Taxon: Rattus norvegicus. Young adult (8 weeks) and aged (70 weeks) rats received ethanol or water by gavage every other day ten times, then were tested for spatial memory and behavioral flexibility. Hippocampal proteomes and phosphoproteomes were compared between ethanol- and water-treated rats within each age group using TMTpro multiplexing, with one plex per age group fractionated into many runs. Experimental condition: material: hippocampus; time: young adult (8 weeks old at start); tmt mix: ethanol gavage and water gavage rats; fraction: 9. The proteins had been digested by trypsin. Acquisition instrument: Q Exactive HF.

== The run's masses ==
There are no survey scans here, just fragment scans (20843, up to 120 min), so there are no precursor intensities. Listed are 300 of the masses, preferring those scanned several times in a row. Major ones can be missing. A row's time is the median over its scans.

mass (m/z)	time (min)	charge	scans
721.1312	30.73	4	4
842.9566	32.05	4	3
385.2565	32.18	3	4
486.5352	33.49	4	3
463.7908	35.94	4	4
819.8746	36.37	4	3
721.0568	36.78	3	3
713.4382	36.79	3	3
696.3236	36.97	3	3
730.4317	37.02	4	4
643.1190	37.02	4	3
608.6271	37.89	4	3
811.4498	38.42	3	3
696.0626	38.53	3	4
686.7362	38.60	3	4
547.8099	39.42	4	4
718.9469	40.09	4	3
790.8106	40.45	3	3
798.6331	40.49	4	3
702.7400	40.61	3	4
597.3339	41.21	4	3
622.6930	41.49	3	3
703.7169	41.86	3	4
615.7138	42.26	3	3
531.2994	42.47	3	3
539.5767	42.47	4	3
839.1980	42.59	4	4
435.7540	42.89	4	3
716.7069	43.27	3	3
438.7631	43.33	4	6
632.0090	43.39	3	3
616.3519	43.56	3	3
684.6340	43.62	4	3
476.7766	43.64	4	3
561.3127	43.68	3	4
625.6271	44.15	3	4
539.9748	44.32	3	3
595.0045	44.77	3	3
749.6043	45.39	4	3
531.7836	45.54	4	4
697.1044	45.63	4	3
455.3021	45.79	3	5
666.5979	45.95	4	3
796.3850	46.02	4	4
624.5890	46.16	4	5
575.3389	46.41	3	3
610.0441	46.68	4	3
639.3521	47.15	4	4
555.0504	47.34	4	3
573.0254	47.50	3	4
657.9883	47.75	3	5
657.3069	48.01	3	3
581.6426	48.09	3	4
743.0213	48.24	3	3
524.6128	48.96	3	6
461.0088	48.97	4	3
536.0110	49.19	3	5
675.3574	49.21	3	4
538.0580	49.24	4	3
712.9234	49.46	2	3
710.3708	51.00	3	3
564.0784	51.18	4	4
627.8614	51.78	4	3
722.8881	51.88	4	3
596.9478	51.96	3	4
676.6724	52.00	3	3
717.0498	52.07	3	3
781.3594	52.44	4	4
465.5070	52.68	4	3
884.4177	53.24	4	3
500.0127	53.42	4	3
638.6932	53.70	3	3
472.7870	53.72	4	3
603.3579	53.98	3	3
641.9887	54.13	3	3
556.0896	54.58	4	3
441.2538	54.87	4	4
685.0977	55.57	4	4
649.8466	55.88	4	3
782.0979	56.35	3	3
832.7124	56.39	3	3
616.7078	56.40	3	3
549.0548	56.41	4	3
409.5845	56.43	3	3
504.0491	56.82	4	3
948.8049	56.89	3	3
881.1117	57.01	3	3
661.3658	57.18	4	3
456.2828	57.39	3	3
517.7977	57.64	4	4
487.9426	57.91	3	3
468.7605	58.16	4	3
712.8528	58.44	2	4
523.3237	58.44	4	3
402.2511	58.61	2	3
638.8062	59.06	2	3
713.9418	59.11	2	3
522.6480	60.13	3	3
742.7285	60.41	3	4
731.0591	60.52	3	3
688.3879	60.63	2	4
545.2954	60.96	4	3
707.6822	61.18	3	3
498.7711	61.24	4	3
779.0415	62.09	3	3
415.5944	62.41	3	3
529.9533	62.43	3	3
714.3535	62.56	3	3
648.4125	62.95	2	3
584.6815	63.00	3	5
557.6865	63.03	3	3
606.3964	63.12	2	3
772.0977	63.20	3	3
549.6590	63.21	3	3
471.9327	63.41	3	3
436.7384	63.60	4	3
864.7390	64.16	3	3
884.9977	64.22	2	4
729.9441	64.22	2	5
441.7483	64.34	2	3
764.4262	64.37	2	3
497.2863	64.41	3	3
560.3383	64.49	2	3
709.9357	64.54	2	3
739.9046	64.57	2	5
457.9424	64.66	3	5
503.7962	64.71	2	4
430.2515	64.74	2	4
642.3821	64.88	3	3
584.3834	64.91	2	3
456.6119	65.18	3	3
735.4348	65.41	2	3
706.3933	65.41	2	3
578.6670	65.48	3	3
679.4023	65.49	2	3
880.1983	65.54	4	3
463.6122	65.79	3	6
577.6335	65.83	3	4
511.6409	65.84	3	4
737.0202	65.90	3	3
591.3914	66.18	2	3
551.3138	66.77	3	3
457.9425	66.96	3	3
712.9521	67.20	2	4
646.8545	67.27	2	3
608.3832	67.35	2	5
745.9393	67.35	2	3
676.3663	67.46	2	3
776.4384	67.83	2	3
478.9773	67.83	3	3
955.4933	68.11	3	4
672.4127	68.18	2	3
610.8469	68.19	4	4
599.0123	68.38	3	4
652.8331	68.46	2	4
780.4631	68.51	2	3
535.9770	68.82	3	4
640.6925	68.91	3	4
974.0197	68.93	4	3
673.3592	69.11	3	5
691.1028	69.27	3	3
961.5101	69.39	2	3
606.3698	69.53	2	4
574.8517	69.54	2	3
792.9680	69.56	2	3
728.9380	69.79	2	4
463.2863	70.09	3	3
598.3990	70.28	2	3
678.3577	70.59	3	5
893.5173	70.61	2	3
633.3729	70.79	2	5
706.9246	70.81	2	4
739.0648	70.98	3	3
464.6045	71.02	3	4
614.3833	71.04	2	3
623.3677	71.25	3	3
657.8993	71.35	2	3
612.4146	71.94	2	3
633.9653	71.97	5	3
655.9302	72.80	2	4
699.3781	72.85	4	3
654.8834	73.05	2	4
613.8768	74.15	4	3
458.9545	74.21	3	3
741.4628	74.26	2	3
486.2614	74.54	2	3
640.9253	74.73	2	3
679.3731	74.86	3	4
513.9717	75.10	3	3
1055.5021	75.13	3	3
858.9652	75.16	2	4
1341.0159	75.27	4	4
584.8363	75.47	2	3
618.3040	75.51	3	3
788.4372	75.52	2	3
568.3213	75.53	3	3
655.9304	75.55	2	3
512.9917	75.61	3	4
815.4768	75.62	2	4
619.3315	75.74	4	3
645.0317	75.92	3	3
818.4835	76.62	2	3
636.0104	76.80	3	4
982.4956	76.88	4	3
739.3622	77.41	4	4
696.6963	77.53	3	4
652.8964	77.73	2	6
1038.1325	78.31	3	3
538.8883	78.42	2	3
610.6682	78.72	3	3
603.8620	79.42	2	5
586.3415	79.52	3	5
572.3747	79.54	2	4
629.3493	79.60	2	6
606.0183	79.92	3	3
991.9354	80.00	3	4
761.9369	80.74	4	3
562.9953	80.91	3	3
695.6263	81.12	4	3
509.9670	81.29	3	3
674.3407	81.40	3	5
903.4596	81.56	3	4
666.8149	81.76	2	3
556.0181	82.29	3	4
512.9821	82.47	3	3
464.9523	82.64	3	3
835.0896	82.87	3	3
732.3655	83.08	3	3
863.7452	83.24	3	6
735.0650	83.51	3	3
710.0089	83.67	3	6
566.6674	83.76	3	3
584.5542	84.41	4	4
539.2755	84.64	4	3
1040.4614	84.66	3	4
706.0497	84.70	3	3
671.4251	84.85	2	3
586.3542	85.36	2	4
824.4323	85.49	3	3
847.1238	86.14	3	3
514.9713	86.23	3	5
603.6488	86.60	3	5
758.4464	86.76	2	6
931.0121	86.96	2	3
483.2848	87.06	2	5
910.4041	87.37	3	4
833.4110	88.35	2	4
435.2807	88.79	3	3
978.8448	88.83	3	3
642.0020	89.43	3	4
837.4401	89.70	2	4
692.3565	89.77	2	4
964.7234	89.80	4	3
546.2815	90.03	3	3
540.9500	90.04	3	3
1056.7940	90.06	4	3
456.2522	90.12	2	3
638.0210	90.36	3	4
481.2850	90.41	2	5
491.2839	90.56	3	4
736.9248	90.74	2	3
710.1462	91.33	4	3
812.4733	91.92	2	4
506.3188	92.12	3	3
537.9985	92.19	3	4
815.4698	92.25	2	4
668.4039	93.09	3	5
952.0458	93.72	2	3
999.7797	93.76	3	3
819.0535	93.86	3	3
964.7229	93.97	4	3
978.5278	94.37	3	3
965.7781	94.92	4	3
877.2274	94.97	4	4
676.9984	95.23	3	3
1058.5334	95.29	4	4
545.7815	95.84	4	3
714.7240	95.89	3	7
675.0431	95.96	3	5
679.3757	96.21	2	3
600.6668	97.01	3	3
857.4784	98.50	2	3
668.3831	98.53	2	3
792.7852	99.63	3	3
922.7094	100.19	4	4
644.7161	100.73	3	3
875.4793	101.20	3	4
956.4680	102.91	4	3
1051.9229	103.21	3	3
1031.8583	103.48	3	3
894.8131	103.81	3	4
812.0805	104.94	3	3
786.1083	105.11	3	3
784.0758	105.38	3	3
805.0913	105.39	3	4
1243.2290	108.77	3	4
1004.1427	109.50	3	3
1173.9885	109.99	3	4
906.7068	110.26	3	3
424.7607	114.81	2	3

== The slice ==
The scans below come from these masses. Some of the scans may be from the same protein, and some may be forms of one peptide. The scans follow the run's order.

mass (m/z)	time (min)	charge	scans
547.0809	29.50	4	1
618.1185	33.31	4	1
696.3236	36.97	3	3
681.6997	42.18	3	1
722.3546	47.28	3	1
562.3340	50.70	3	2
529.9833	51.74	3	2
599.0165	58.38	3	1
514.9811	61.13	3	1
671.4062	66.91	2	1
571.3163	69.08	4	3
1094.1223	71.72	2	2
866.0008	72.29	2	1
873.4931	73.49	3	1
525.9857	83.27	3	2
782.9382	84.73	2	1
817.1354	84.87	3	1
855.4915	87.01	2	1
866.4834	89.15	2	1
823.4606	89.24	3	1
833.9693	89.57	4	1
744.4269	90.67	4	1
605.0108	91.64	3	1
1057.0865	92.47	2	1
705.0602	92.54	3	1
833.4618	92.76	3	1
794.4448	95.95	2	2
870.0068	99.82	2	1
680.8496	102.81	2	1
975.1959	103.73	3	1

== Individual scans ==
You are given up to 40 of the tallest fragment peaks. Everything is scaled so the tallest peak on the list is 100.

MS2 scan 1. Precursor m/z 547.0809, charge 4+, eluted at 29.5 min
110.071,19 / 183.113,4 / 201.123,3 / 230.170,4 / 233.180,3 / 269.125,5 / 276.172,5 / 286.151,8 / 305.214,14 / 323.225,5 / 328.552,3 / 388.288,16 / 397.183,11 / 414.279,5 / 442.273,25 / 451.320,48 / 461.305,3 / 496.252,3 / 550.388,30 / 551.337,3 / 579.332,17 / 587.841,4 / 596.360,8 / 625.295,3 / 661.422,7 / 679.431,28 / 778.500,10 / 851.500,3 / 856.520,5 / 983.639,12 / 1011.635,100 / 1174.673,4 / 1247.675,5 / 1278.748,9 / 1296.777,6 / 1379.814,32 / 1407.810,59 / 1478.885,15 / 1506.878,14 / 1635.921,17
Top hit: [TMTpro]-HHK[TMTpro]PGGGQVEVK[TMTpro] (0.99)
Identified fragments:
451.320	y(1)
550.388	y(2)
679.431	y(3)
778.500	y(4)
1174.673	y(9)
587.841	y(9)++
442.273	b(1)
579.332	b(2)
1011.635	b(3)
1407.810	b(8)
1506.878	b(9)
1635.921	b(10)
661.422	y(3)-H2O
414.279	a(1)
551.337	a(2)
983.639	a(3)
1379.814	a(8)
1478.885	a(9)
269.125	int PGGG
397.183	int PGGGQ
496.252	int PGGGQV
110.071	immonium H
305.214	tag ion

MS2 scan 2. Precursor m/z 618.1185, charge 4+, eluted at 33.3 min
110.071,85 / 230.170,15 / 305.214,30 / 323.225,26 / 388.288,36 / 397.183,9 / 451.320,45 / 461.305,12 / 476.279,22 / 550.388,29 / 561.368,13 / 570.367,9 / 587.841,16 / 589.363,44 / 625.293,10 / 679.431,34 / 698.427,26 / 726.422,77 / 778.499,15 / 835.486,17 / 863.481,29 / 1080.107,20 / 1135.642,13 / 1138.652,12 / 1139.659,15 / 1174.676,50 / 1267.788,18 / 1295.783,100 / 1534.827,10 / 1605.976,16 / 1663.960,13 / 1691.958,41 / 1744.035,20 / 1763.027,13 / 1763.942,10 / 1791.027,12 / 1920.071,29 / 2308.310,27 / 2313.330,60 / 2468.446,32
Compared with scan 1, this peptide measures about 284.15 Da heavier. The peaks in common include that scan's y(1), y(2), y(3), y(4), y(9) and y(9)++. Moved by the same mass: scan 1's b(1) to 726.422 (b(4) here), b(2) to 863.481 (b(5) here), b(3) to 1295.783 (b(6) here), b(8) to 1691.958 (b(11) here), b(9) to 1791.027 (b(12) here).
Top hit: [TMTpro]-GNIHHK[TMTpro]PGGGQVEVK[TMTpro] (0.99)
Identified fragments:
451.320	y(1)
550.388	y(2)
679.431	y(3)
778.499	y(4)
1174.676	y(9)
587.841	y(9)++
1744.035	y(11)
476.279	b(2)
589.363	b(3)
726.422	b(4)
863.481	b(5)
1295.783	b(6)
1691.958	b(11)
1791.027	b(12)
1920.071	b(13)
561.368	a(3)
698.427	a(4)
835.486	a(5)
1267.788	a(6)
1663.960	a(11)
1763.027	a(12)
397.183	int PGGGQ
570.367	int HK[TMTpro]
110.071	immonium H
305.214	tag ion

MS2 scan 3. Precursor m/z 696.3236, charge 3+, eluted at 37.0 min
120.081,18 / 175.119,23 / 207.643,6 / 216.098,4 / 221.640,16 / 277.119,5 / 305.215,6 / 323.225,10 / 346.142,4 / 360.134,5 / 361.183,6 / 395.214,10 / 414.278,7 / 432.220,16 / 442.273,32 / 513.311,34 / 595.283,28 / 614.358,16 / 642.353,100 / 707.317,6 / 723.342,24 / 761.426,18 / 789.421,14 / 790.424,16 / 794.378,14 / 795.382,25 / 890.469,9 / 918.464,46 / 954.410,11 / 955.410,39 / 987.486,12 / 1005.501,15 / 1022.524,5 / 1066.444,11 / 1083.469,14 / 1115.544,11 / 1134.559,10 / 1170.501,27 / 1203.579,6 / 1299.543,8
Top hit: [TMTpro]-HAEFESQC[Carbamidomethyl]AQYAADR (0.99)
Identified fragments:
175.119	y(1)
361.183	y(3)
432.220	y(4)
595.283	y(5)
723.342	y(6)
794.378	y(7)
954.410	y(8)
442.273	b(1)
221.640	b(1)++
513.311	b(2)
642.353	b(3)
789.421	b(4)
395.214	b(4)++
918.464	b(5)
1005.501	b(6)
987.486	b(6)-H2O
1115.544	b(7)-H2O
414.278	a(1)
614.358	a(3)
761.426	a(4)
890.469	a(5)
216.098	int SQ
277.119	int EF
360.134	int QC[Carbamidomethyl]A
120.081	immonium F
305.215	tag ion

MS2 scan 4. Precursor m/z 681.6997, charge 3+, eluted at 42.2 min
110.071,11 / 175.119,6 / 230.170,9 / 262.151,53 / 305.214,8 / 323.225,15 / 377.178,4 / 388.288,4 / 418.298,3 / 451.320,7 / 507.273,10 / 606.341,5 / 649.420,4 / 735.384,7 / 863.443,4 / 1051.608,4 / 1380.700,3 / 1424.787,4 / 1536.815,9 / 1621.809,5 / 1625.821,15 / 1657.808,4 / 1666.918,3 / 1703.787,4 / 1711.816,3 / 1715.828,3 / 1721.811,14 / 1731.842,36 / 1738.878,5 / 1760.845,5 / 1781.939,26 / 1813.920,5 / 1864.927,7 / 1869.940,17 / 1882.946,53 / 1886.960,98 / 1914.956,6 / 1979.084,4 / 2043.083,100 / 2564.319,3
Top hit: [TMTpro]-SDVEQEK[TMTpro]IEN[Deamidated]SR (0.99)
Identified fragments:
175.119	y(1)
262.151	y(2)
377.178	y(3)
1051.608	y(6)
1536.815	y(10)
507.273	b(2)
606.341	b(3)
735.384	b(4)
863.443	b(5)
1424.787	b(7)
1666.918	b(9)
1781.939	b(10)
2043.083	precursor
305.214	tag ion

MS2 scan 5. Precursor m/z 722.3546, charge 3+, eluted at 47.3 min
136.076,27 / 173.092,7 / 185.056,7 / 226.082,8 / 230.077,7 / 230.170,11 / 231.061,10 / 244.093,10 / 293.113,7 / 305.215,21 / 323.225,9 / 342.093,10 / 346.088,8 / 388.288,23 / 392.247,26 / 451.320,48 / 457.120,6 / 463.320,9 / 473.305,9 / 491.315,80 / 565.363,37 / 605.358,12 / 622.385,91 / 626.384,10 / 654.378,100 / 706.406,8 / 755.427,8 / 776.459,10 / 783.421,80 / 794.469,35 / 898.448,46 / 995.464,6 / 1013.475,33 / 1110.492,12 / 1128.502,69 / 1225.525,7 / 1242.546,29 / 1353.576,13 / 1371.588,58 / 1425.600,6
Top hit: [TMTpro]-SVYEDDDNEATGNK[TMTpro] (0.99)
Identified fragments:
451.320	y(1)
565.363	y(2)
622.385	y(3)
794.469	y(5)
392.247	b(1)
491.315	b(2)
654.378	b(3)
783.421	b(4)
898.448	b(5)
1013.475	b(6)
1128.502	b(7)
1242.546	b(8)
1371.588	b(9)
605.358	y(3)-NH3
706.406	y(4)-NH3
776.459	y(5)-H2O
473.305	b(2)-H2O
995.464	b(6)-H2O
1110.492	b(7)-H2O
1225.525	b(8)-NH3
1353.576	b(9)-H2O
1425.600	b(10)-NH3
463.320	a(2)
626.384	a(3)
755.427	a(4)
173.092	int AT
226.082	int NE-H2O
230.077	int DN
231.061	int DD
244.093	int NE
293.113	int YE
346.088	int DDD
136.076	immonium Y
305.215	tag ion

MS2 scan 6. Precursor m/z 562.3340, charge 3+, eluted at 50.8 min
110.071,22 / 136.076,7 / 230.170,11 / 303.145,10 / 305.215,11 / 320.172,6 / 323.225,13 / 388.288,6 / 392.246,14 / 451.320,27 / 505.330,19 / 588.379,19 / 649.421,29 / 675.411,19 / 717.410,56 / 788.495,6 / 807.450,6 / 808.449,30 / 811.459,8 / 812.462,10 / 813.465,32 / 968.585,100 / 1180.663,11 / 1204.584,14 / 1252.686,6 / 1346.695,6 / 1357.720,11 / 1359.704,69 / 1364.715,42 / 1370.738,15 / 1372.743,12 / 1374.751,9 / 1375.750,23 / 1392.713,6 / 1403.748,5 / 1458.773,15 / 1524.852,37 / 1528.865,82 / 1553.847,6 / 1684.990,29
Top hit: [TMTpro]-SIPDYRPTK[TMTpro] (0.99)
Identified fragments:
451.320	y(1)
649.421	y(3)
968.585	y(5)
1180.663	y(7)
392.246	b(1)
505.330	b(2)
717.410	b(4)
788.495	y(4)-NH3
1684.990	precursor
136.076	immonium Y
305.215	tag ion

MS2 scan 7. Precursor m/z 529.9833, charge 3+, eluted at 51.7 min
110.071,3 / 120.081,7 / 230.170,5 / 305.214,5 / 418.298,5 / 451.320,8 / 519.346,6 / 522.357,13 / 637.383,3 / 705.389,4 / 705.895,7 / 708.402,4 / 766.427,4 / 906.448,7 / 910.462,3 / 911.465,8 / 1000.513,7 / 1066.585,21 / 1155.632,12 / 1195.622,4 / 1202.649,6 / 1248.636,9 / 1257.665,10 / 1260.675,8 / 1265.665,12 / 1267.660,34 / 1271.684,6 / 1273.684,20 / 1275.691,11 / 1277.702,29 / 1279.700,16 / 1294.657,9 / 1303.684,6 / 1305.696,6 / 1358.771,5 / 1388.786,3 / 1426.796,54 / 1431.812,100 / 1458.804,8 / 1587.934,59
Top hit: [TMTpro]-LTFREN[Deamidated]AK[TMTpro] (0.90)
Identified fragments:
451.320	y(1)
522.357	y(2)
637.383	y(3)
766.427	y(4)
418.298	b(1)
519.346	b(2)
1066.585	b(6)
1587.934	precursor
120.081	immonium F
305.214	tag ion

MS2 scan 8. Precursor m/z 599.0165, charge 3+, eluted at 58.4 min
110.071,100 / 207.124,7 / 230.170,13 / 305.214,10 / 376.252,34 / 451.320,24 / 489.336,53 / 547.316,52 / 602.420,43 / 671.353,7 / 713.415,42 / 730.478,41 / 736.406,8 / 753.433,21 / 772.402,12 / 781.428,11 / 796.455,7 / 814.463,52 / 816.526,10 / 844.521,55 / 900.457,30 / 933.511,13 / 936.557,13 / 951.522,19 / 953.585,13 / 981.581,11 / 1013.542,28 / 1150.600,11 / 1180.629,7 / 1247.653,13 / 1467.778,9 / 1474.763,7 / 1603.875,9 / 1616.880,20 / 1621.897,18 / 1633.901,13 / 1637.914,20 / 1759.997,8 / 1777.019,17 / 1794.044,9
Top hit: [TMTpro]-AILQNHTDFK[TMTpro] (0.99)
Identified fragments:
451.320	y(1)
713.415	y(3)
814.463	y(4)
951.522	y(5)
376.252	b(1)
489.336	b(2)
602.420	b(3)
730.478	b(4)
844.521	b(5)
981.581	b(6)
796.455	y(4)-H2O
933.511	y(5)-H2O
1180.629	b(8)-NH3
816.526	a(5)
953.585	a(6)
110.071	immonium H
305.214	tag ion

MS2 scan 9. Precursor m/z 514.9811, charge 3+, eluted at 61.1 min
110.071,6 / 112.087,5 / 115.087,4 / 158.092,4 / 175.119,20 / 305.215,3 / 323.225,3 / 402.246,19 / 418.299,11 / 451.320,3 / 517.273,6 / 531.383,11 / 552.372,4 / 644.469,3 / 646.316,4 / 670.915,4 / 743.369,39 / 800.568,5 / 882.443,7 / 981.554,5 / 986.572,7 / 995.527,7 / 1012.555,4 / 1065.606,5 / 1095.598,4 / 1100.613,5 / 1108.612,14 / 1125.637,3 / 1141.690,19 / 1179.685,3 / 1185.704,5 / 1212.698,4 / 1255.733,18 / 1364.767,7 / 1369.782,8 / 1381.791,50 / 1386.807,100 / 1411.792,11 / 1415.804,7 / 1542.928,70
Top hit: [TMTpro]-ILLRPEDNIR (0.99)
Identified fragments:
175.119	y(1)
402.246	y(3)
517.273	y(4)
646.316	y(5)
743.369	y(6)
1012.555	y(8)
1125.637	y(9)
418.299	b(1)
531.383	b(2)
644.469	b(3)
800.568	b(4)
1141.690	b(7)
1255.733	b(8)
158.092	y(1)-NH3
882.443	y(7)-NH3
995.527	y(8)-NH3
1108.612	y(9)-NH3
1542.928	precursor
112.087	immonium R-NH3
305.215	tag ion

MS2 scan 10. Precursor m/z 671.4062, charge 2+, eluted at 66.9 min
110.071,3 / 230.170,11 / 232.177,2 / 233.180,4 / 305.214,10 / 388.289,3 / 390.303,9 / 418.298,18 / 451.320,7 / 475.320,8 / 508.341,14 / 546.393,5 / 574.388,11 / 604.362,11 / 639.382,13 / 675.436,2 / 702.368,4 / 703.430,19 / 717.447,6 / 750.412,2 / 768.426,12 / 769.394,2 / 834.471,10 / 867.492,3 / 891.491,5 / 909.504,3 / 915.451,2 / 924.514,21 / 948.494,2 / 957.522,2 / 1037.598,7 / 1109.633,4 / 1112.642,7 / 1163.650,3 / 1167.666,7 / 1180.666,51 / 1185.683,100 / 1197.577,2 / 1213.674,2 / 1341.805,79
Top hit: [TMTpro]-LGVEMGK[TMTpro] (0.99)
Identified fragments:
451.320	y(1)
508.341	y(2)
639.382	y(3)
768.426	y(4)
867.492	y(5)
924.514	y(6)
418.298	b(1)
475.320	b(2)
574.388	b(3)
703.430	b(4)
834.471	b(5)
891.491	b(6)
750.412	y(4)-H2O
390.303	a(1)
546.393	a(3)
675.436	a(4)
1341.805	precursor
305.214	tag ion

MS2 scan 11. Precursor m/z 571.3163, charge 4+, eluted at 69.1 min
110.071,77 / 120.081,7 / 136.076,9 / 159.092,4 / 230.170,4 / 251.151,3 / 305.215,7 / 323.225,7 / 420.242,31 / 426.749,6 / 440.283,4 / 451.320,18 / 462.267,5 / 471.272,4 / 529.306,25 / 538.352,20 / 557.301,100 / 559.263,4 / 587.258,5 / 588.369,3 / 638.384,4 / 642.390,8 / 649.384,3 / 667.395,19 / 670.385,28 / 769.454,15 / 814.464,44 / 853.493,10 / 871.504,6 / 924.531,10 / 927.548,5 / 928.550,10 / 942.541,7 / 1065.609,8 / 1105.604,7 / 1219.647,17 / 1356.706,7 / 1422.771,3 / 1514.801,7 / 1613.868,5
Top hit: [TMTpro]-DHLVTAYNHLFESK[TMTpro] (0.99)
Identified fragments:
451.320	y(1)
538.352	y(2)
667.395	y(3)
814.464	y(4)
927.548	y(5)
420.242	b(1)
557.301	b(2)
670.385	b(3)
769.454	b(4)
471.272	b(6)++
649.384	y(3)-H2O
426.749	b(5)-H2O++
462.267	b(6)-H2O++
529.306	a(2)
642.390	a(3)
251.151	int HL
110.071	immonium H
120.081	immonium F
136.076	immonium Y
305.215	tag ion

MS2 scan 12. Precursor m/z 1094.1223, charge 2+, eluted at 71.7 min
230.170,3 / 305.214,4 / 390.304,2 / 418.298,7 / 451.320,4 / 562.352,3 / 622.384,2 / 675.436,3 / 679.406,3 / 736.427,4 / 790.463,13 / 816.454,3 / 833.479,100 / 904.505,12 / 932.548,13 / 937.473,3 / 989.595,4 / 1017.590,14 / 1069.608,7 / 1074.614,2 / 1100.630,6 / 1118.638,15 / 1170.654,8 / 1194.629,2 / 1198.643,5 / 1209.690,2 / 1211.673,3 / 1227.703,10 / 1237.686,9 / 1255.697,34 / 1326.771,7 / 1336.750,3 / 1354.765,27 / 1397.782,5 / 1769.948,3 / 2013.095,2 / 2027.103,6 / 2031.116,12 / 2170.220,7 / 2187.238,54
Top hit: [TMTpro]-IGSLDNITHVPGGGNK[TMTpro] (0.99)
Identified fragments:
451.320	y(1)
622.384	y(3)
679.406	y(4)
736.427	y(5)
833.479	y(6)
932.548	y(7)
1069.608	y(8)
1170.654	y(9)
1397.782	y(11)
1769.948	y(15)
418.298	b(1)
562.352	b(3)
675.436	b(4)
790.463	b(5)
904.505	b(6)
1017.590	b(7)
1118.638	b(8)
1255.697	b(9)
1354.765	b(10)
816.454	y(6)-NH3
1100.630	b(8)-H2O
1237.686	b(9)-H2O
1336.750	b(10)-H2O
390.304	a(1)
989.595	a(7)
1227.703	a(9)
1326.771	a(10)
2187.238	precursor
305.214	tag ion

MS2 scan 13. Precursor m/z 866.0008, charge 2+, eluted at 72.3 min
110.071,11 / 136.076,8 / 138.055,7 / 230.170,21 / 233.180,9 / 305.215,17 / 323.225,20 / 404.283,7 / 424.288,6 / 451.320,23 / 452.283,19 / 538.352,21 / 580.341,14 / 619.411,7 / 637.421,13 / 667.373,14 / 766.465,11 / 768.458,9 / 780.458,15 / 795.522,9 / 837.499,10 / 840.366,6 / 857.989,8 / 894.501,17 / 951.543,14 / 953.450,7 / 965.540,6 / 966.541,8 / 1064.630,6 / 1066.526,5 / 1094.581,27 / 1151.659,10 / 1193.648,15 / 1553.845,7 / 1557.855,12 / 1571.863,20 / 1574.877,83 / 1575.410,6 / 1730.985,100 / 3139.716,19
Top hit: [TMTpro]-FQSLNAEVSK[TMTpro] (0.99)
Identified fragments:
451.320	y(1)
538.352	y(2)
637.421	y(3)
766.465	y(4)
837.499	y(5)
951.543	y(6)
1064.630	y(7)
1151.659	y(8)
452.283	b(1)
580.341	b(2)
667.373	b(3)
780.458	b(4)
894.501	b(5)
965.540	b(6)
1094.581	b(7)
1193.648	b(8)
619.411	y(3)-H2O
424.288	a(1)
1730.985	precursor
305.215	tag ion

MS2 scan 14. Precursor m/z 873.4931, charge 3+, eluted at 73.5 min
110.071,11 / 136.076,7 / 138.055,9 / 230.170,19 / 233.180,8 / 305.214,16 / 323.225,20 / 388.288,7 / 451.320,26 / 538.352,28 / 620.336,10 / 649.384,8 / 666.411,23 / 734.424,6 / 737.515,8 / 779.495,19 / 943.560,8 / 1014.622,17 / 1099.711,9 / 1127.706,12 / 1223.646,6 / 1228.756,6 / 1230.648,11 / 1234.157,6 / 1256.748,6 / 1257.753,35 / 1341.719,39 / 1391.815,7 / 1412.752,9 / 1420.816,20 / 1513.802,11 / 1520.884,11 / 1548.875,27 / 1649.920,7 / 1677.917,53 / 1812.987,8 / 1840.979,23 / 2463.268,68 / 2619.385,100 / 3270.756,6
Top hit: [TMTpro]-K[TMTpro]YNIEYQEYLQSK[TMTpro] (0.99)
Identified fragments:
451.320	y(1)
538.352	y(2)
666.411	y(3)
779.495	y(4)
737.515	b(1)
1014.622	b(3)
1127.706	b(4)
1256.748	b(5)
649.384	y(3)-NH3
1099.711	a(4)
1228.756	a(5)
136.076	immonium Y
305.214	tag ion

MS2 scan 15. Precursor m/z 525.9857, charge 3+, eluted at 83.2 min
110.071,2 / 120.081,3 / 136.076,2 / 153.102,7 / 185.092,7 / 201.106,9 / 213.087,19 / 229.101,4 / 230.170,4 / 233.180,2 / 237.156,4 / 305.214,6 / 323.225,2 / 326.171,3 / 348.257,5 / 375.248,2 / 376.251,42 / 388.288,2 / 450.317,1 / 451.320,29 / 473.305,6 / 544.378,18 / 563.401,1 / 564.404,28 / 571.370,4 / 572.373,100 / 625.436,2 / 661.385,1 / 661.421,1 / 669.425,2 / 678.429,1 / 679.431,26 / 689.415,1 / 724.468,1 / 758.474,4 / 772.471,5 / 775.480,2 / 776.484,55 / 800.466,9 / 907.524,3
Top hit: [TMTpro]-APVPMPDLK[TMTpro] (0.99)
Identified fragments:
451.320	y(1)
564.404	y(2)
679.431	y(3)
776.484	y(4)
907.524	y(5)
376.251	b(1)
473.305	b(2)
572.373	b(3)
669.425	b(4)
800.466	b(5)
661.421	y(3)-H2O
758.474	y(4)-H2O
348.257	a(1)
544.378	a(3)
772.471	a(5)
185.092	int PD-CO
201.106	int PM-CO
213.087	int PD
229.101	int PM
326.171	int PDL
305.214	tag ion

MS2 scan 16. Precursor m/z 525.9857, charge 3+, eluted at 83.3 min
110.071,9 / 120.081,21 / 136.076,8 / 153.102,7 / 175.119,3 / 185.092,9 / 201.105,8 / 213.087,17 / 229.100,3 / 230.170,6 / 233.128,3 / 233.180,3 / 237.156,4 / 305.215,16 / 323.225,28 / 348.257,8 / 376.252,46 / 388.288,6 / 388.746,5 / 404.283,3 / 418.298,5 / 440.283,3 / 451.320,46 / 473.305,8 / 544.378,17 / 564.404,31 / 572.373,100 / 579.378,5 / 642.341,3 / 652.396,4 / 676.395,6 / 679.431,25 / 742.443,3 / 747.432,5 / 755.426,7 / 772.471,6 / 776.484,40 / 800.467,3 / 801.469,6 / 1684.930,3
Same precursor as scan 15 and at about the same time. Recurring here: that scan's b(1), b(2), b(3), b(5), y(1), y(2), y(3) and y(4).
Top hit: [TMTpro]-APVPMPDLK[TMTpro] (0.99)
Identified fragments:
451.320	y(1)
564.404	y(2)
679.431	y(3)
776.484	y(4)
388.746	y(4)++
376.252	b(1)
473.305	b(2)
572.373	b(3)
800.467	b(5)
348.257	a(1)
544.378	a(3)
772.471	a(5)
185.092	int PD-CO
201.105	int PM-CO
213.087	int PD
229.100	int PM
305.215	tag ion

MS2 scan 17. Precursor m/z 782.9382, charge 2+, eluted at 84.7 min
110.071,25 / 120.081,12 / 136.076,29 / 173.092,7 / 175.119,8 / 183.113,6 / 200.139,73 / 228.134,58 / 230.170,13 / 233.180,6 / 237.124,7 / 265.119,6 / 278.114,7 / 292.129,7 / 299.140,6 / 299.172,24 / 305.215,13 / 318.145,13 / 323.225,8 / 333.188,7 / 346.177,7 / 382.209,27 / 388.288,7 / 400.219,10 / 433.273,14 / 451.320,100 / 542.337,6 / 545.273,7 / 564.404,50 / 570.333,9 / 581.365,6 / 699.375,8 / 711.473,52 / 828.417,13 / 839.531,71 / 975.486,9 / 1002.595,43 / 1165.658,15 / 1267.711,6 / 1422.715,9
Top hit: NIATYYGAFIK[TMTpro] (0.99)
Identified fragments:
451.320	y(1)
564.404	y(2)
711.473	y(3)
839.531	y(5)
1002.595	y(6)
1165.658	y(7)
228.134	b(2)
299.172	b(3)
400.219	b(4)
382.209	b(4)-H2O
545.273	b(5)-H2O
200.139	a(2)
173.092	int AT
237.124	int TY-CO
265.119	int TY
292.129	int YGA
120.081	immonium F
136.076	immonium Y
305.215	tag ion

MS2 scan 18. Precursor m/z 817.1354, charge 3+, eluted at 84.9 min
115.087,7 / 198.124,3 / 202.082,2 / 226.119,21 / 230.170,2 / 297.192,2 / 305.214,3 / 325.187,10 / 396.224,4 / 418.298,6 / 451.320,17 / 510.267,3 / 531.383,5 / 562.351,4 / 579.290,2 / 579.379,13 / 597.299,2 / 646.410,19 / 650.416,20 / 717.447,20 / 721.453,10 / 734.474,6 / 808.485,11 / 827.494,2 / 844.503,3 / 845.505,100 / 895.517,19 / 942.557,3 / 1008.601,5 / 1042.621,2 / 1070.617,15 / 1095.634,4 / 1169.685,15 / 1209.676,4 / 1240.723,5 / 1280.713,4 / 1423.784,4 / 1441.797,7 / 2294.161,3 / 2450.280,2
Top hit: [TMTpro]-LLDAQPQVANSLSSAAQK[TMTpro] (0.99)
Identified fragments:
451.320	y(1)
579.379	y(2)
650.416	y(3)
721.453	y(4)
808.485	y(5)
895.517	y(6)
1008.601	y(7)
1095.634	y(8)
1209.676	y(9)
1280.713	y(10)
418.298	b(1)
531.383	b(2)
646.410	b(3)
717.447	b(4)
845.505	b(5)
942.557	b(6)
1070.617	b(7)
1169.685	b(8)
1240.723	b(9)
1441.797	b(11)
562.351	y(2)-NH3
827.494	b(5)-H2O
1423.784	b(11)-H2O
1042.621	a(7)
198.124	int QP-CO
202.082	int NS
226.119	int QP
325.187	int PQV
396.224	int PQVA
510.267	int PQVAN
597.299	int PQVANS
305.214	tag ion

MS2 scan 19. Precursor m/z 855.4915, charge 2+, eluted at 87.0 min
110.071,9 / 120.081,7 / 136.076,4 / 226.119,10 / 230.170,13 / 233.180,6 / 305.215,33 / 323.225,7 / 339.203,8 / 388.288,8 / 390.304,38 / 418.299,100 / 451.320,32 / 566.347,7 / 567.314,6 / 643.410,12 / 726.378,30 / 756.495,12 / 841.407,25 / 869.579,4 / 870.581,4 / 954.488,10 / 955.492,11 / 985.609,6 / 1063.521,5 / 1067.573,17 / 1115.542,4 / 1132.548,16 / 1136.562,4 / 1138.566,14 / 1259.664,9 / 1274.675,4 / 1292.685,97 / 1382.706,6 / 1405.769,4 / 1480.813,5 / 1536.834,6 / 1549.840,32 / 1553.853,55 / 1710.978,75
Top hit: [TMTpro]-LPQLLDC[Carbamidomethyl]DK[TMTpro] (0.99)
Identified fragments:
451.320	y(1)
566.347	y(2)
726.378	y(3)
841.407	y(4)
954.488	y(5)
1067.573	y(6)
1292.685	y(8)
418.299	b(1)
643.410	b(3)
756.495	b(4)
869.579	b(5)
1259.664	b(8)
1274.675	y(8)-H2O
390.304	a(1)
226.119	int PQ
339.203	int PQL
567.314	int PQLLD
305.215	tag ion
870.581	b(5) iso1
955.492	y(5) iso1

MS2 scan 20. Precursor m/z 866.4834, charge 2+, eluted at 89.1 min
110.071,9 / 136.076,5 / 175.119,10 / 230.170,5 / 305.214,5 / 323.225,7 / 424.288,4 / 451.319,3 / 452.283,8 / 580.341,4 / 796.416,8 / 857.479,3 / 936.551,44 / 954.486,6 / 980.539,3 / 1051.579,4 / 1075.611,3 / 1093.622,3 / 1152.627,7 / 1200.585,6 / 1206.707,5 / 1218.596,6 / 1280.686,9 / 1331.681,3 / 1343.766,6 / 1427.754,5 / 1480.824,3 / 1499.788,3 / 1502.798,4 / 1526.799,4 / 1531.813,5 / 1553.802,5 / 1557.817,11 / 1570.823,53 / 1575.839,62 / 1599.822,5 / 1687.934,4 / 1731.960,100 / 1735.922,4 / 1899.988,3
Top hit: [TMTpro]-FQTDGTYTLIIR (0.99)
Identified fragments:
175.119	y(1)
936.551	y(8)
1051.579	y(9)
1152.627	y(10)
1280.686	y(11)
452.283	b(1)
580.341	b(2)
796.416	b(4)
954.486	b(6)
1218.596	b(8)
1331.681	b(9)
1200.585	b(8)-H2O
424.288	a(1)
857.479	precursor-H2O++
1731.960	precursor
136.076	immonium Y
305.214	tag ion

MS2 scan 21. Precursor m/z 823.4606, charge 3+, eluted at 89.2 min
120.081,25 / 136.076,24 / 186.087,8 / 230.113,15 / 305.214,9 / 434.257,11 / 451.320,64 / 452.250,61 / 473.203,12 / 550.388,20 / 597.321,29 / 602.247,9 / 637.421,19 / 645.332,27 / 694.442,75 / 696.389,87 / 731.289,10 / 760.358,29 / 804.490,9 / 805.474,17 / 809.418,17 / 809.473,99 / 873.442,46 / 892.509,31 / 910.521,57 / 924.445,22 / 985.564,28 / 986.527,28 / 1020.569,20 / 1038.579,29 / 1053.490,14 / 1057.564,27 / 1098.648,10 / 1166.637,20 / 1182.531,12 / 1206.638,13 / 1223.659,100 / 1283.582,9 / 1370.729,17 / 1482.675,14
Top hit: [TMTpro]-EYVLTQQGFIYQGSVK[TMTpro] (0.99)
Identified fragments:
451.320	y(1)
550.388	y(2)
637.421	y(3)
694.442	y(4)
985.564	y(6)
1098.648	y(7)
434.257	b(1)
597.321	b(2)
696.389	b(3)
809.473	b(4)
910.521	b(5)
1038.579	b(6)
1166.637	b(7)
1223.659	b(8)
1370.729	b(9)
804.490	y(5)-H2O
805.474	y(5)-NH3
892.509	b(5)-H2O
1020.569	b(6)-H2O
1206.638	b(8)-NH3
186.087	int QG
230.113	int TQ
120.081	immonium F
136.076	immonium Y
305.214	tag ion
Further peaks fit a co-eluting peptide: [TMTpro]-M[Oxidation]PPYDEETQAIIDAAQEAR (3+, m/z 823.40): y(6) 645.332, y(7) 760.358, b(4) 809.418, y(8) 873.442, b(5) 924.445, y(9) 986.527, b(6) 1053.490, y(10) 1057.564, b(7) 1182.531, b(8) 1283.582, b(10) 1482.675

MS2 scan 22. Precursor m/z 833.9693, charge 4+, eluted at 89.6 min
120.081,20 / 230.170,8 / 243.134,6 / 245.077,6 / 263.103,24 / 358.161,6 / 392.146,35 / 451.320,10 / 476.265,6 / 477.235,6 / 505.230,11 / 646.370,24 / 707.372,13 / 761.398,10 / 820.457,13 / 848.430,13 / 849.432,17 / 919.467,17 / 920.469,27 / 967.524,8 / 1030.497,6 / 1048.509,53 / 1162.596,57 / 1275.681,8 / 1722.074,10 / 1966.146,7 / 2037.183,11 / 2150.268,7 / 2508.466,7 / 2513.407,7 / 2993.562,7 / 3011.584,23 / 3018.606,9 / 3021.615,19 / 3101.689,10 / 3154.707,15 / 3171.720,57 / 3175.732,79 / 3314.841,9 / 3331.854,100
Top hit: [TMTpro]-C[Carbamidomethyl]LELFSELAEDK[TMTpro]ENYK[TMTpro]K[TMTpro] (0.90)
Identified fragments:
451.320	y(1)
1722.074	y(6)
1966.146	y(8)
2037.183	y(9)
2150.268	y(10)
2513.407	y(13)
707.372	b(3)
820.457	b(4)
967.524	b(5)
120.081	immonium F

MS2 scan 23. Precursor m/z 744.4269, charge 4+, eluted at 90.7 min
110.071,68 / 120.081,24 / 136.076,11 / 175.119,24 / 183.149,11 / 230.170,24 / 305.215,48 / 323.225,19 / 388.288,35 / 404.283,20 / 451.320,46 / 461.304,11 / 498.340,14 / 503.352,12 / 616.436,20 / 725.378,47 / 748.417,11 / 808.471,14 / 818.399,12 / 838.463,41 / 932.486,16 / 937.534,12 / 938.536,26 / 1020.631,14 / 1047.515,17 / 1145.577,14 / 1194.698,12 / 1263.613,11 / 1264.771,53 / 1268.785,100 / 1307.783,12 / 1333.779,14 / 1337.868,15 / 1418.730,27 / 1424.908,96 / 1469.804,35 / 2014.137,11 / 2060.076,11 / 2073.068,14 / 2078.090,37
Top hit: [TMTpro]-SFGELVHK[TMTpro]PLLVDLTVEEGQR (0.90)
Identified fragments:
175.119	y(1)
818.399	y(7)
1145.577	y(10)
725.378	b(4)
838.463	b(5)
937.534	b(6)
110.071	immonium H
120.081	immonium F
305.215	tag ion

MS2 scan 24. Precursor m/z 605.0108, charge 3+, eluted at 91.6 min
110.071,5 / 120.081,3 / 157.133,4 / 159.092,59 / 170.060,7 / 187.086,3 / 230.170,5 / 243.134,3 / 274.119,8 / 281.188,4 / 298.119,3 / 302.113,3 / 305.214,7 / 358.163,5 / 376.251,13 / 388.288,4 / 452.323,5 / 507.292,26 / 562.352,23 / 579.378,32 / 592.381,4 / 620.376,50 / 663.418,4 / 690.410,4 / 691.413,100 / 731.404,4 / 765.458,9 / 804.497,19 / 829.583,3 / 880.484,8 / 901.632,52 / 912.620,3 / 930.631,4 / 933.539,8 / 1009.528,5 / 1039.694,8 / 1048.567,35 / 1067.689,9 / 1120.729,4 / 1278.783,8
Top hit: [TMTpro]-AMLAIEDWQK[TMTpro] (0.99)
Identified fragments:
579.378	y(2)
765.458	y(3)
880.484	y(4)
1009.528	y(5)
376.251	b(1)
507.292	b(2)
620.376	b(3)
691.413	b(4)
804.497	b(5)
933.539	b(6)
1048.567	b(7)
562.352	y(2)-NH3
592.381	a(3)
663.418	a(4)
243.134	int IE
274.119	int DW-CO
302.113	int DW
358.163	int IED
159.092	immonium W
305.214	tag ion

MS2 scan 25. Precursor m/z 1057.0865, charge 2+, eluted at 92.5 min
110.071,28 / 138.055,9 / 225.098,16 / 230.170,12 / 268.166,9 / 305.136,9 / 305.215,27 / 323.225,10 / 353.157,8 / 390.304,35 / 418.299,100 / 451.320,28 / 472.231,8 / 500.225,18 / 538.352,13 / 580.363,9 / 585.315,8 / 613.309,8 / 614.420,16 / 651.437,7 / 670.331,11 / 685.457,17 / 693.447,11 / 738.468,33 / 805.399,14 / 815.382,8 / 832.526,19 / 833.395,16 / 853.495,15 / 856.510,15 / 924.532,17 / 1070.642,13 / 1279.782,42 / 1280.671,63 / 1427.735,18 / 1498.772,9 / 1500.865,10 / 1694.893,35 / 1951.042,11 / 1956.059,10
Top hit: HSQFIGYPITLYLEK[TMTpro] (0.99)
Identified fragments:
451.320	y(1)
580.363	y(2)
693.447	y(3)
856.510	y(4)
1070.642	y(6)
1500.865	y(10)
225.098	b(2)
353.157	b(3)
500.225	b(4)
613.309	b(5)
670.331	b(6)
833.395	b(7)
815.382	b(7)-H2O
472.231	a(4)
585.315	a(5)
805.399	a(7)
110.071	immonium H
305.215	tag ion

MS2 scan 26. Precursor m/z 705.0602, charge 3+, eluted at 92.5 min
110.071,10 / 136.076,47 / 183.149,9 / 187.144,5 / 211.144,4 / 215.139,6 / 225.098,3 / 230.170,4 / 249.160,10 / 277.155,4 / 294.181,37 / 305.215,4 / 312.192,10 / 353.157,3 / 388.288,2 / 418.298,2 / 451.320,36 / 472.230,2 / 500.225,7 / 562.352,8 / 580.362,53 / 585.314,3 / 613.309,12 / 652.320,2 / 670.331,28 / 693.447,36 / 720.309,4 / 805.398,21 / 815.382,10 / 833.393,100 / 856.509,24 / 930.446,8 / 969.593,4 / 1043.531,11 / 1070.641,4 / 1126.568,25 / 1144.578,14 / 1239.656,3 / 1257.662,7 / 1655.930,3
Same neutral mass as scan 25, at another charge and at about the same time. Shared peaks include scan 25's b(5), b(6), b(7), y(1), y(2), y(3), y(4) and y(6).
Top hit: HSQFIGYPITLYLEK[TMTpro] (0.99)
Identified fragments:
451.320	y(1)
580.362	y(2)
693.447	y(3)
856.509	y(4)
969.593	y(5)
1070.641	y(6)
225.098	b(2)
353.157	b(3)
500.225	b(4)
613.309	b(5)
670.331	b(6)
833.393	b(7)
930.446	b(8)
1043.531	b(9)
1144.578	b(10)
1257.662	b(11)
562.352	y(2)-H2O
652.320	b(6)-H2O
815.382	b(7)-H2O
1126.568	b(10)-H2O
1239.656	b(11)-H2O
472.230	a(4)
585.314	a(5)
805.398	a(7)
183.149	int PI-CO
187.144	int IT-CO
211.144	int PI
215.139	int IT
249.160	int LY-CO
277.155	int LY
294.181	int PIT-H2O
312.192	int PIT
110.071	immonium H
136.076	immonium Y
305.215	tag ion

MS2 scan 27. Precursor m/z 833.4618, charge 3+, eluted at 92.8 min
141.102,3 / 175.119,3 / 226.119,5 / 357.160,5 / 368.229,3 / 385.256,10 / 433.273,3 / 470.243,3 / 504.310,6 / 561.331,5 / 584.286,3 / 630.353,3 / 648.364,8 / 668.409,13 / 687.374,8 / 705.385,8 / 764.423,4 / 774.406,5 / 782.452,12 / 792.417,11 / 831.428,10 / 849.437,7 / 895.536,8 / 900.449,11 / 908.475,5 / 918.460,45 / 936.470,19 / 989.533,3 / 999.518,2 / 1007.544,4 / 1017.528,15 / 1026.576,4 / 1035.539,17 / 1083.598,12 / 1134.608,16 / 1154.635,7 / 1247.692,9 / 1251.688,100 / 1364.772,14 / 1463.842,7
Top hit: [TMTpro]-GAAGSGSGSVVLPAGMINPSVPIR (0.99)
Identified fragments:
175.119	y(1)
385.256	y(3)
668.409	y(6)
782.452	y(7)
895.536	y(8)
1026.576	y(9)
1083.598	y(10)
1154.635	y(11)
1251.688	y(12)
1364.772	y(13)
1463.842	y(14)
433.273	b(2)
504.310	b(3)
561.331	b(4)
648.364	b(5)
705.385	b(6)
792.417	b(7)
849.437	b(8)
936.470	b(9)
1035.539	b(10)
1134.608	b(11)
1247.692	b(12)
368.229	y(3)-NH3
989.533	y(21)-NH3++
630.353	b(5)-H2O
687.374	b(6)-H2O
774.406	b(7)-H2O
831.428	b(8)-H2O
918.460	b(9)-H2O
1017.528	b(10)-H2O
764.423	a(7)
908.475	a(9)
1007.544	a(10)
226.119	int PAG
357.160	int PAGM
470.243	int PAGMI
584.286	int PAGMIN

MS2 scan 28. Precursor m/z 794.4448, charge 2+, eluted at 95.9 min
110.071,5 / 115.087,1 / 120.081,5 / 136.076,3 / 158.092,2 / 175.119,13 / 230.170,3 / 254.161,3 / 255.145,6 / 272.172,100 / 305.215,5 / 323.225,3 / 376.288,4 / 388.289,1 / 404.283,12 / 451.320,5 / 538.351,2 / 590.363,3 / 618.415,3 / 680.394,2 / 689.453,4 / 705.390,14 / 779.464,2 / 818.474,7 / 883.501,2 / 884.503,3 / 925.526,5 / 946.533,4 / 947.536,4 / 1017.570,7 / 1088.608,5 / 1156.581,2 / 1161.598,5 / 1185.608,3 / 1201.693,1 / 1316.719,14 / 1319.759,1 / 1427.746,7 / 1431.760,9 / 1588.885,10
Top hit: [TMTpro]-VWDLQAALDPR (0.99)
Identified fragments:
175.119	y(1)
272.172	y(2)
883.501	y(8)
404.283	b(1)
590.363	b(2)
705.390	b(3)
818.474	b(4)
946.533	b(5)
1017.570	b(6)
1088.608	b(7)
1201.693	b(8)
1316.719	b(9)
158.092	y(1)-NH3
254.161	y(2)-H2O
255.145	y(2)-NH3
376.288	a(1)
305.215	tag ion
884.503	y(8) iso1
947.536	b(5) iso1

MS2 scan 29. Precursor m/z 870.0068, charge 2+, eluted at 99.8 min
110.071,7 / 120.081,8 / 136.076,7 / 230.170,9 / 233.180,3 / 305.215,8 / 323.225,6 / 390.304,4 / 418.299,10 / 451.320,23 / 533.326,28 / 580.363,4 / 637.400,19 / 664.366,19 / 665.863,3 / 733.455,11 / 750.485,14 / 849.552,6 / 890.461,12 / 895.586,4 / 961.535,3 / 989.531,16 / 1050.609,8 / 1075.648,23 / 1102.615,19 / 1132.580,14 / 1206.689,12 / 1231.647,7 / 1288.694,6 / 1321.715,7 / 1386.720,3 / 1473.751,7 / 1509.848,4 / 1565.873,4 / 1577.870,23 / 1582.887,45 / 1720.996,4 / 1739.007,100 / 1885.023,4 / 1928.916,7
Top hit: [TMTpro]-LDMPEVLWK[TMTpro] (0.99)
Identified fragments:
451.320	y(1)
637.400	y(2)
750.485	y(3)
849.552	y(4)
1075.648	y(6)
1206.689	y(7)
1321.715	y(8)
418.299	b(1)
533.326	b(2)
664.366	b(3)
890.461	b(5)
989.531	b(6)
1102.615	b(7)
1288.694	b(8)
733.455	y(3)-NH3
390.304	a(1)
961.535	a(6)
1739.007	precursor
305.215	tag ion

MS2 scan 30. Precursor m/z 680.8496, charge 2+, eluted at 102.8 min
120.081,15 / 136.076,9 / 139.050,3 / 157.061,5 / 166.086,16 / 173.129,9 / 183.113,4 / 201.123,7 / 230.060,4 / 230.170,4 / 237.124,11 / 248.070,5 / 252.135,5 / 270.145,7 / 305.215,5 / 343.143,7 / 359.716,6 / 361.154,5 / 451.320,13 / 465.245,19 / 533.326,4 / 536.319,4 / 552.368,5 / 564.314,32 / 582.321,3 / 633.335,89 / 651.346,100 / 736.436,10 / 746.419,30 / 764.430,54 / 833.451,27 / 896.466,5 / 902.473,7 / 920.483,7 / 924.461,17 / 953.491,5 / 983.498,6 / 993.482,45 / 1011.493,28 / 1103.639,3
Top hit: [TMTpro]-C[Carbamidomethyl]VSIC[Carbamidomethyl]SLAF (0.99)
Identified fragments:
166.086	y(1)
237.124	y(2)
465.245	b(1)
564.314	b(2)
651.346	b(3)
764.430	b(4)
924.461	b(5)
1011.493	b(6)
633.335	b(3)-H2O
746.419	b(4)-H2O
993.482	b(6)-H2O
536.319	a(2)
736.436	a(4)
896.466	a(5)
983.498	a(6)
173.129	int SI-CO
183.113	int SI-H2O
201.123	int SI
230.060	int C[Carbamidomethyl]S-H2O
248.070	int C[Carbamidomethyl]S
343.143	int SIC[Carbamidomethyl]-H2O
361.154	int SIC[Carbamidomethyl]
120.081	immonium F
305.215	tag ion

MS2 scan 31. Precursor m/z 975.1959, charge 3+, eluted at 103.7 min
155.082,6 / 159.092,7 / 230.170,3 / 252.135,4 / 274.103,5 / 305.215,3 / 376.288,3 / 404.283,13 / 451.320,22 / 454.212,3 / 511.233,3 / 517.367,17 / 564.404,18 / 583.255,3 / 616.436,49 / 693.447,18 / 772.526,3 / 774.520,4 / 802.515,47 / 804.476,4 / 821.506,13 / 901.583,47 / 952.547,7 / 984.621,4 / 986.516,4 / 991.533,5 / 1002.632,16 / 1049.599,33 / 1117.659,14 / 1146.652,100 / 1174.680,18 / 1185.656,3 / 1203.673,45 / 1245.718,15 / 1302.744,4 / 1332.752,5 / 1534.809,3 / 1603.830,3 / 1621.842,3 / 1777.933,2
Top hit: [TMTpro]-VLVWVTDGASSDSVGPPMQELK[TMTpro] (0.99)
Identified fragments:
451.320	y(1)
564.404	y(2)
693.447	y(3)
821.506	y(4)
952.547	y(5)
1049.599	y(6)
1146.652	y(7)
1203.673	y(8)
1302.744	y(9)
404.283	b(1)
517.367	b(2)
616.436	b(3)
802.515	b(4)
901.583	b(5)
1002.632	b(6)
1117.659	b(7)
1174.680	b(8)
1245.718	b(9)
1332.752	b(10)
1534.809	b(12)
1621.842	b(13)
1777.933	b(15)
804.476	y(4)-NH3
1185.656	y(8)-H2O
984.621	b(6)-H2O
1603.830	b(13)-H2O
376.288	a(1)
774.520	a(4)
155.082	int GP
252.135	int GPP
274.103	int TDG
454.212	int PPMQ
583.255	int PPMQE
159.092	immonium W
305.215	tag ion

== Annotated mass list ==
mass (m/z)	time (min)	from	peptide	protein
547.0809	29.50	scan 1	[TMTpro]-HHK[TMTpro]PGGGQVEVK[TMTpro]	Mapt
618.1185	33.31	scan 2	[TMTpro]-GNIHHK[TMTpro]PGGGQVEVK[TMTpro]	Mapt
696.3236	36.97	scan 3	[TMTpro]-HAEFESQC[Carbamidomethyl]AQYAADR	Nbea
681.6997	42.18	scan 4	[TMTpro]-SDVEQEK[TMTpro]IEN[Deamidated]SR	Ehbp1
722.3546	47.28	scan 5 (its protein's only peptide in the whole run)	[TMTpro]-SVYEDDDNEATGNK[TMTpro]	Adgrl3 (rests on one peptide)
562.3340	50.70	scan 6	[TMTpro]-SIPDYRPTK[TMTpro]	Galnt17
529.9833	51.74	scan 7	[TMTpro]-LTFREN[Deamidated]AK[TMTpro]	Mapt
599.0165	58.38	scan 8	[TMTpro]-AILQNHTDFK[TMTpro]	Carm1
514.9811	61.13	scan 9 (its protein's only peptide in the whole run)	[TMTpro]-ILLRPEDNIR	Ssh2 (rests on one peptide)
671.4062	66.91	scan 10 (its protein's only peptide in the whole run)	[TMTpro]-LGVEMGK[TMTpro]	Prpsap2 (rests on one peptide)
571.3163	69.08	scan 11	[TMTpro]-DHLVTAYNHLFESK[TMTpro]	Fkbp3
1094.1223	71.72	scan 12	[TMTpro]-IGSLDNITHVPGGGNK[TMTpro]	Mapt
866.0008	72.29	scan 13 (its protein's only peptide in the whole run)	[TMTpro]-FQSLNAEVSK[TMTpro]	Serpinb1a (rests on one peptide)
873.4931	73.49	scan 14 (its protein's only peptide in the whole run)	[TMTpro]-K[TMTpro]YNIEYQEYLQSK[TMTpro]	Stambpl1 (rests on one peptide)
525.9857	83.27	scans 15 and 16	[TMTpro]-APVPMPDLK[TMTpro]	Mapt
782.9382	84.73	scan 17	NIATYYGAFIK[TMTpro]	Mink1
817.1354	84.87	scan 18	[TMTpro]-LLDAQPQVANSLSSAAQK[TMTpro]	Ehbp1
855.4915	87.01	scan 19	[TMTpro]-LPQLLDC[Carbamidomethyl]DK[TMTpro]	Galnt17
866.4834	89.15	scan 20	[TMTpro]-FQTDGTYTLIIR	Psmd3
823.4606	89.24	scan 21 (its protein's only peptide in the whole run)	[TMTpro]-EYVLTQQGFIYQGSVK[TMTpro]	Tgm2 (rests on one peptide)
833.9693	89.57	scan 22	[TMTpro]-C[Carbamidomethyl]LELFSELAEDK[TMTpro]ENYK[TMTpro]K[TMTpro]	Hsp90ab1
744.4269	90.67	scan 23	[TMTpro]-SFGELVHK[TMTpro]PLLVDLTVEEGQR	a variant or close relative of Mink1
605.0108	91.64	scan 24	[TMTpro]-AMLAIEDWQK[TMTpro]	Ehbp1
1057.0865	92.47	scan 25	HSQFIGYPITLYLEK[TMTpro]	Hsp90ab1
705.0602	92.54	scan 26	HSQFIGYPITLYLEK[TMTpro]	Hsp90ab1
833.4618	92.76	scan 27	[TMTpro]-GAAGSGSGSVVLPAGMINPSVPIR	Nbea
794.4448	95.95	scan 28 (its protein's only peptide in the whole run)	[TMTpro]-VWDLQAALDPR	Fbxw11 (rests on one peptide)
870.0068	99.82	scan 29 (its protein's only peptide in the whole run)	[TMTpro]-LDMPEVLWK[TMTpro]	Crnkl1 (rests on one peptide)
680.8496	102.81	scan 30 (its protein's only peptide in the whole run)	[TMTpro]-C[Carbamidomethyl]VSIC[Carbamidomethyl]SLAF	Wipi2 (rests on one peptide)
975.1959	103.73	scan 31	[TMTpro]-VLVWVTDGASSDSVGPPMQELK[TMTpro]	Vwa1

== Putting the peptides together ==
- Scans 1, 2, 7, 12, 15 and 16: 5 peptides of Microtubule-associated protein tau (Mapt, P19332). These scans cover residues 557-565, 637-651, 665-680 and 687-694 of its 752 residues.
- Scans 3 and 27: 2 peptides of Neurobeachin (Nbea, A0A8I6AP41). These scans cover residues 37-60 and 1989-2003 of its 2956 residues.
- Scans 4, 18 and 24: 3 peptides of EH domain binding protein 1 (Ehbp1, F1LVX2). These scans cover residues 729-740, 953-970 and 1154-1163 of its 1227 residues.
- Scans 6 and 19: 2 peptides of Polypeptide N-acetylgalactosaminyltransferase (Galnt17, A0A9K3Y768). These scans cover residues 133-141 and 535-543 of its 598 residues.
- Scans 17 and 23: 2 peptides of Misshapen-like kinase 1 (Mink1, F1LP90) or of its close relatives.
- Scans 22, 25 and 26: 2 peptides of Heat shock protein HSP 90-beta (Hsp90ab1, P34058). These scans cover residues 205-219 and 412-428 of its 724 residues.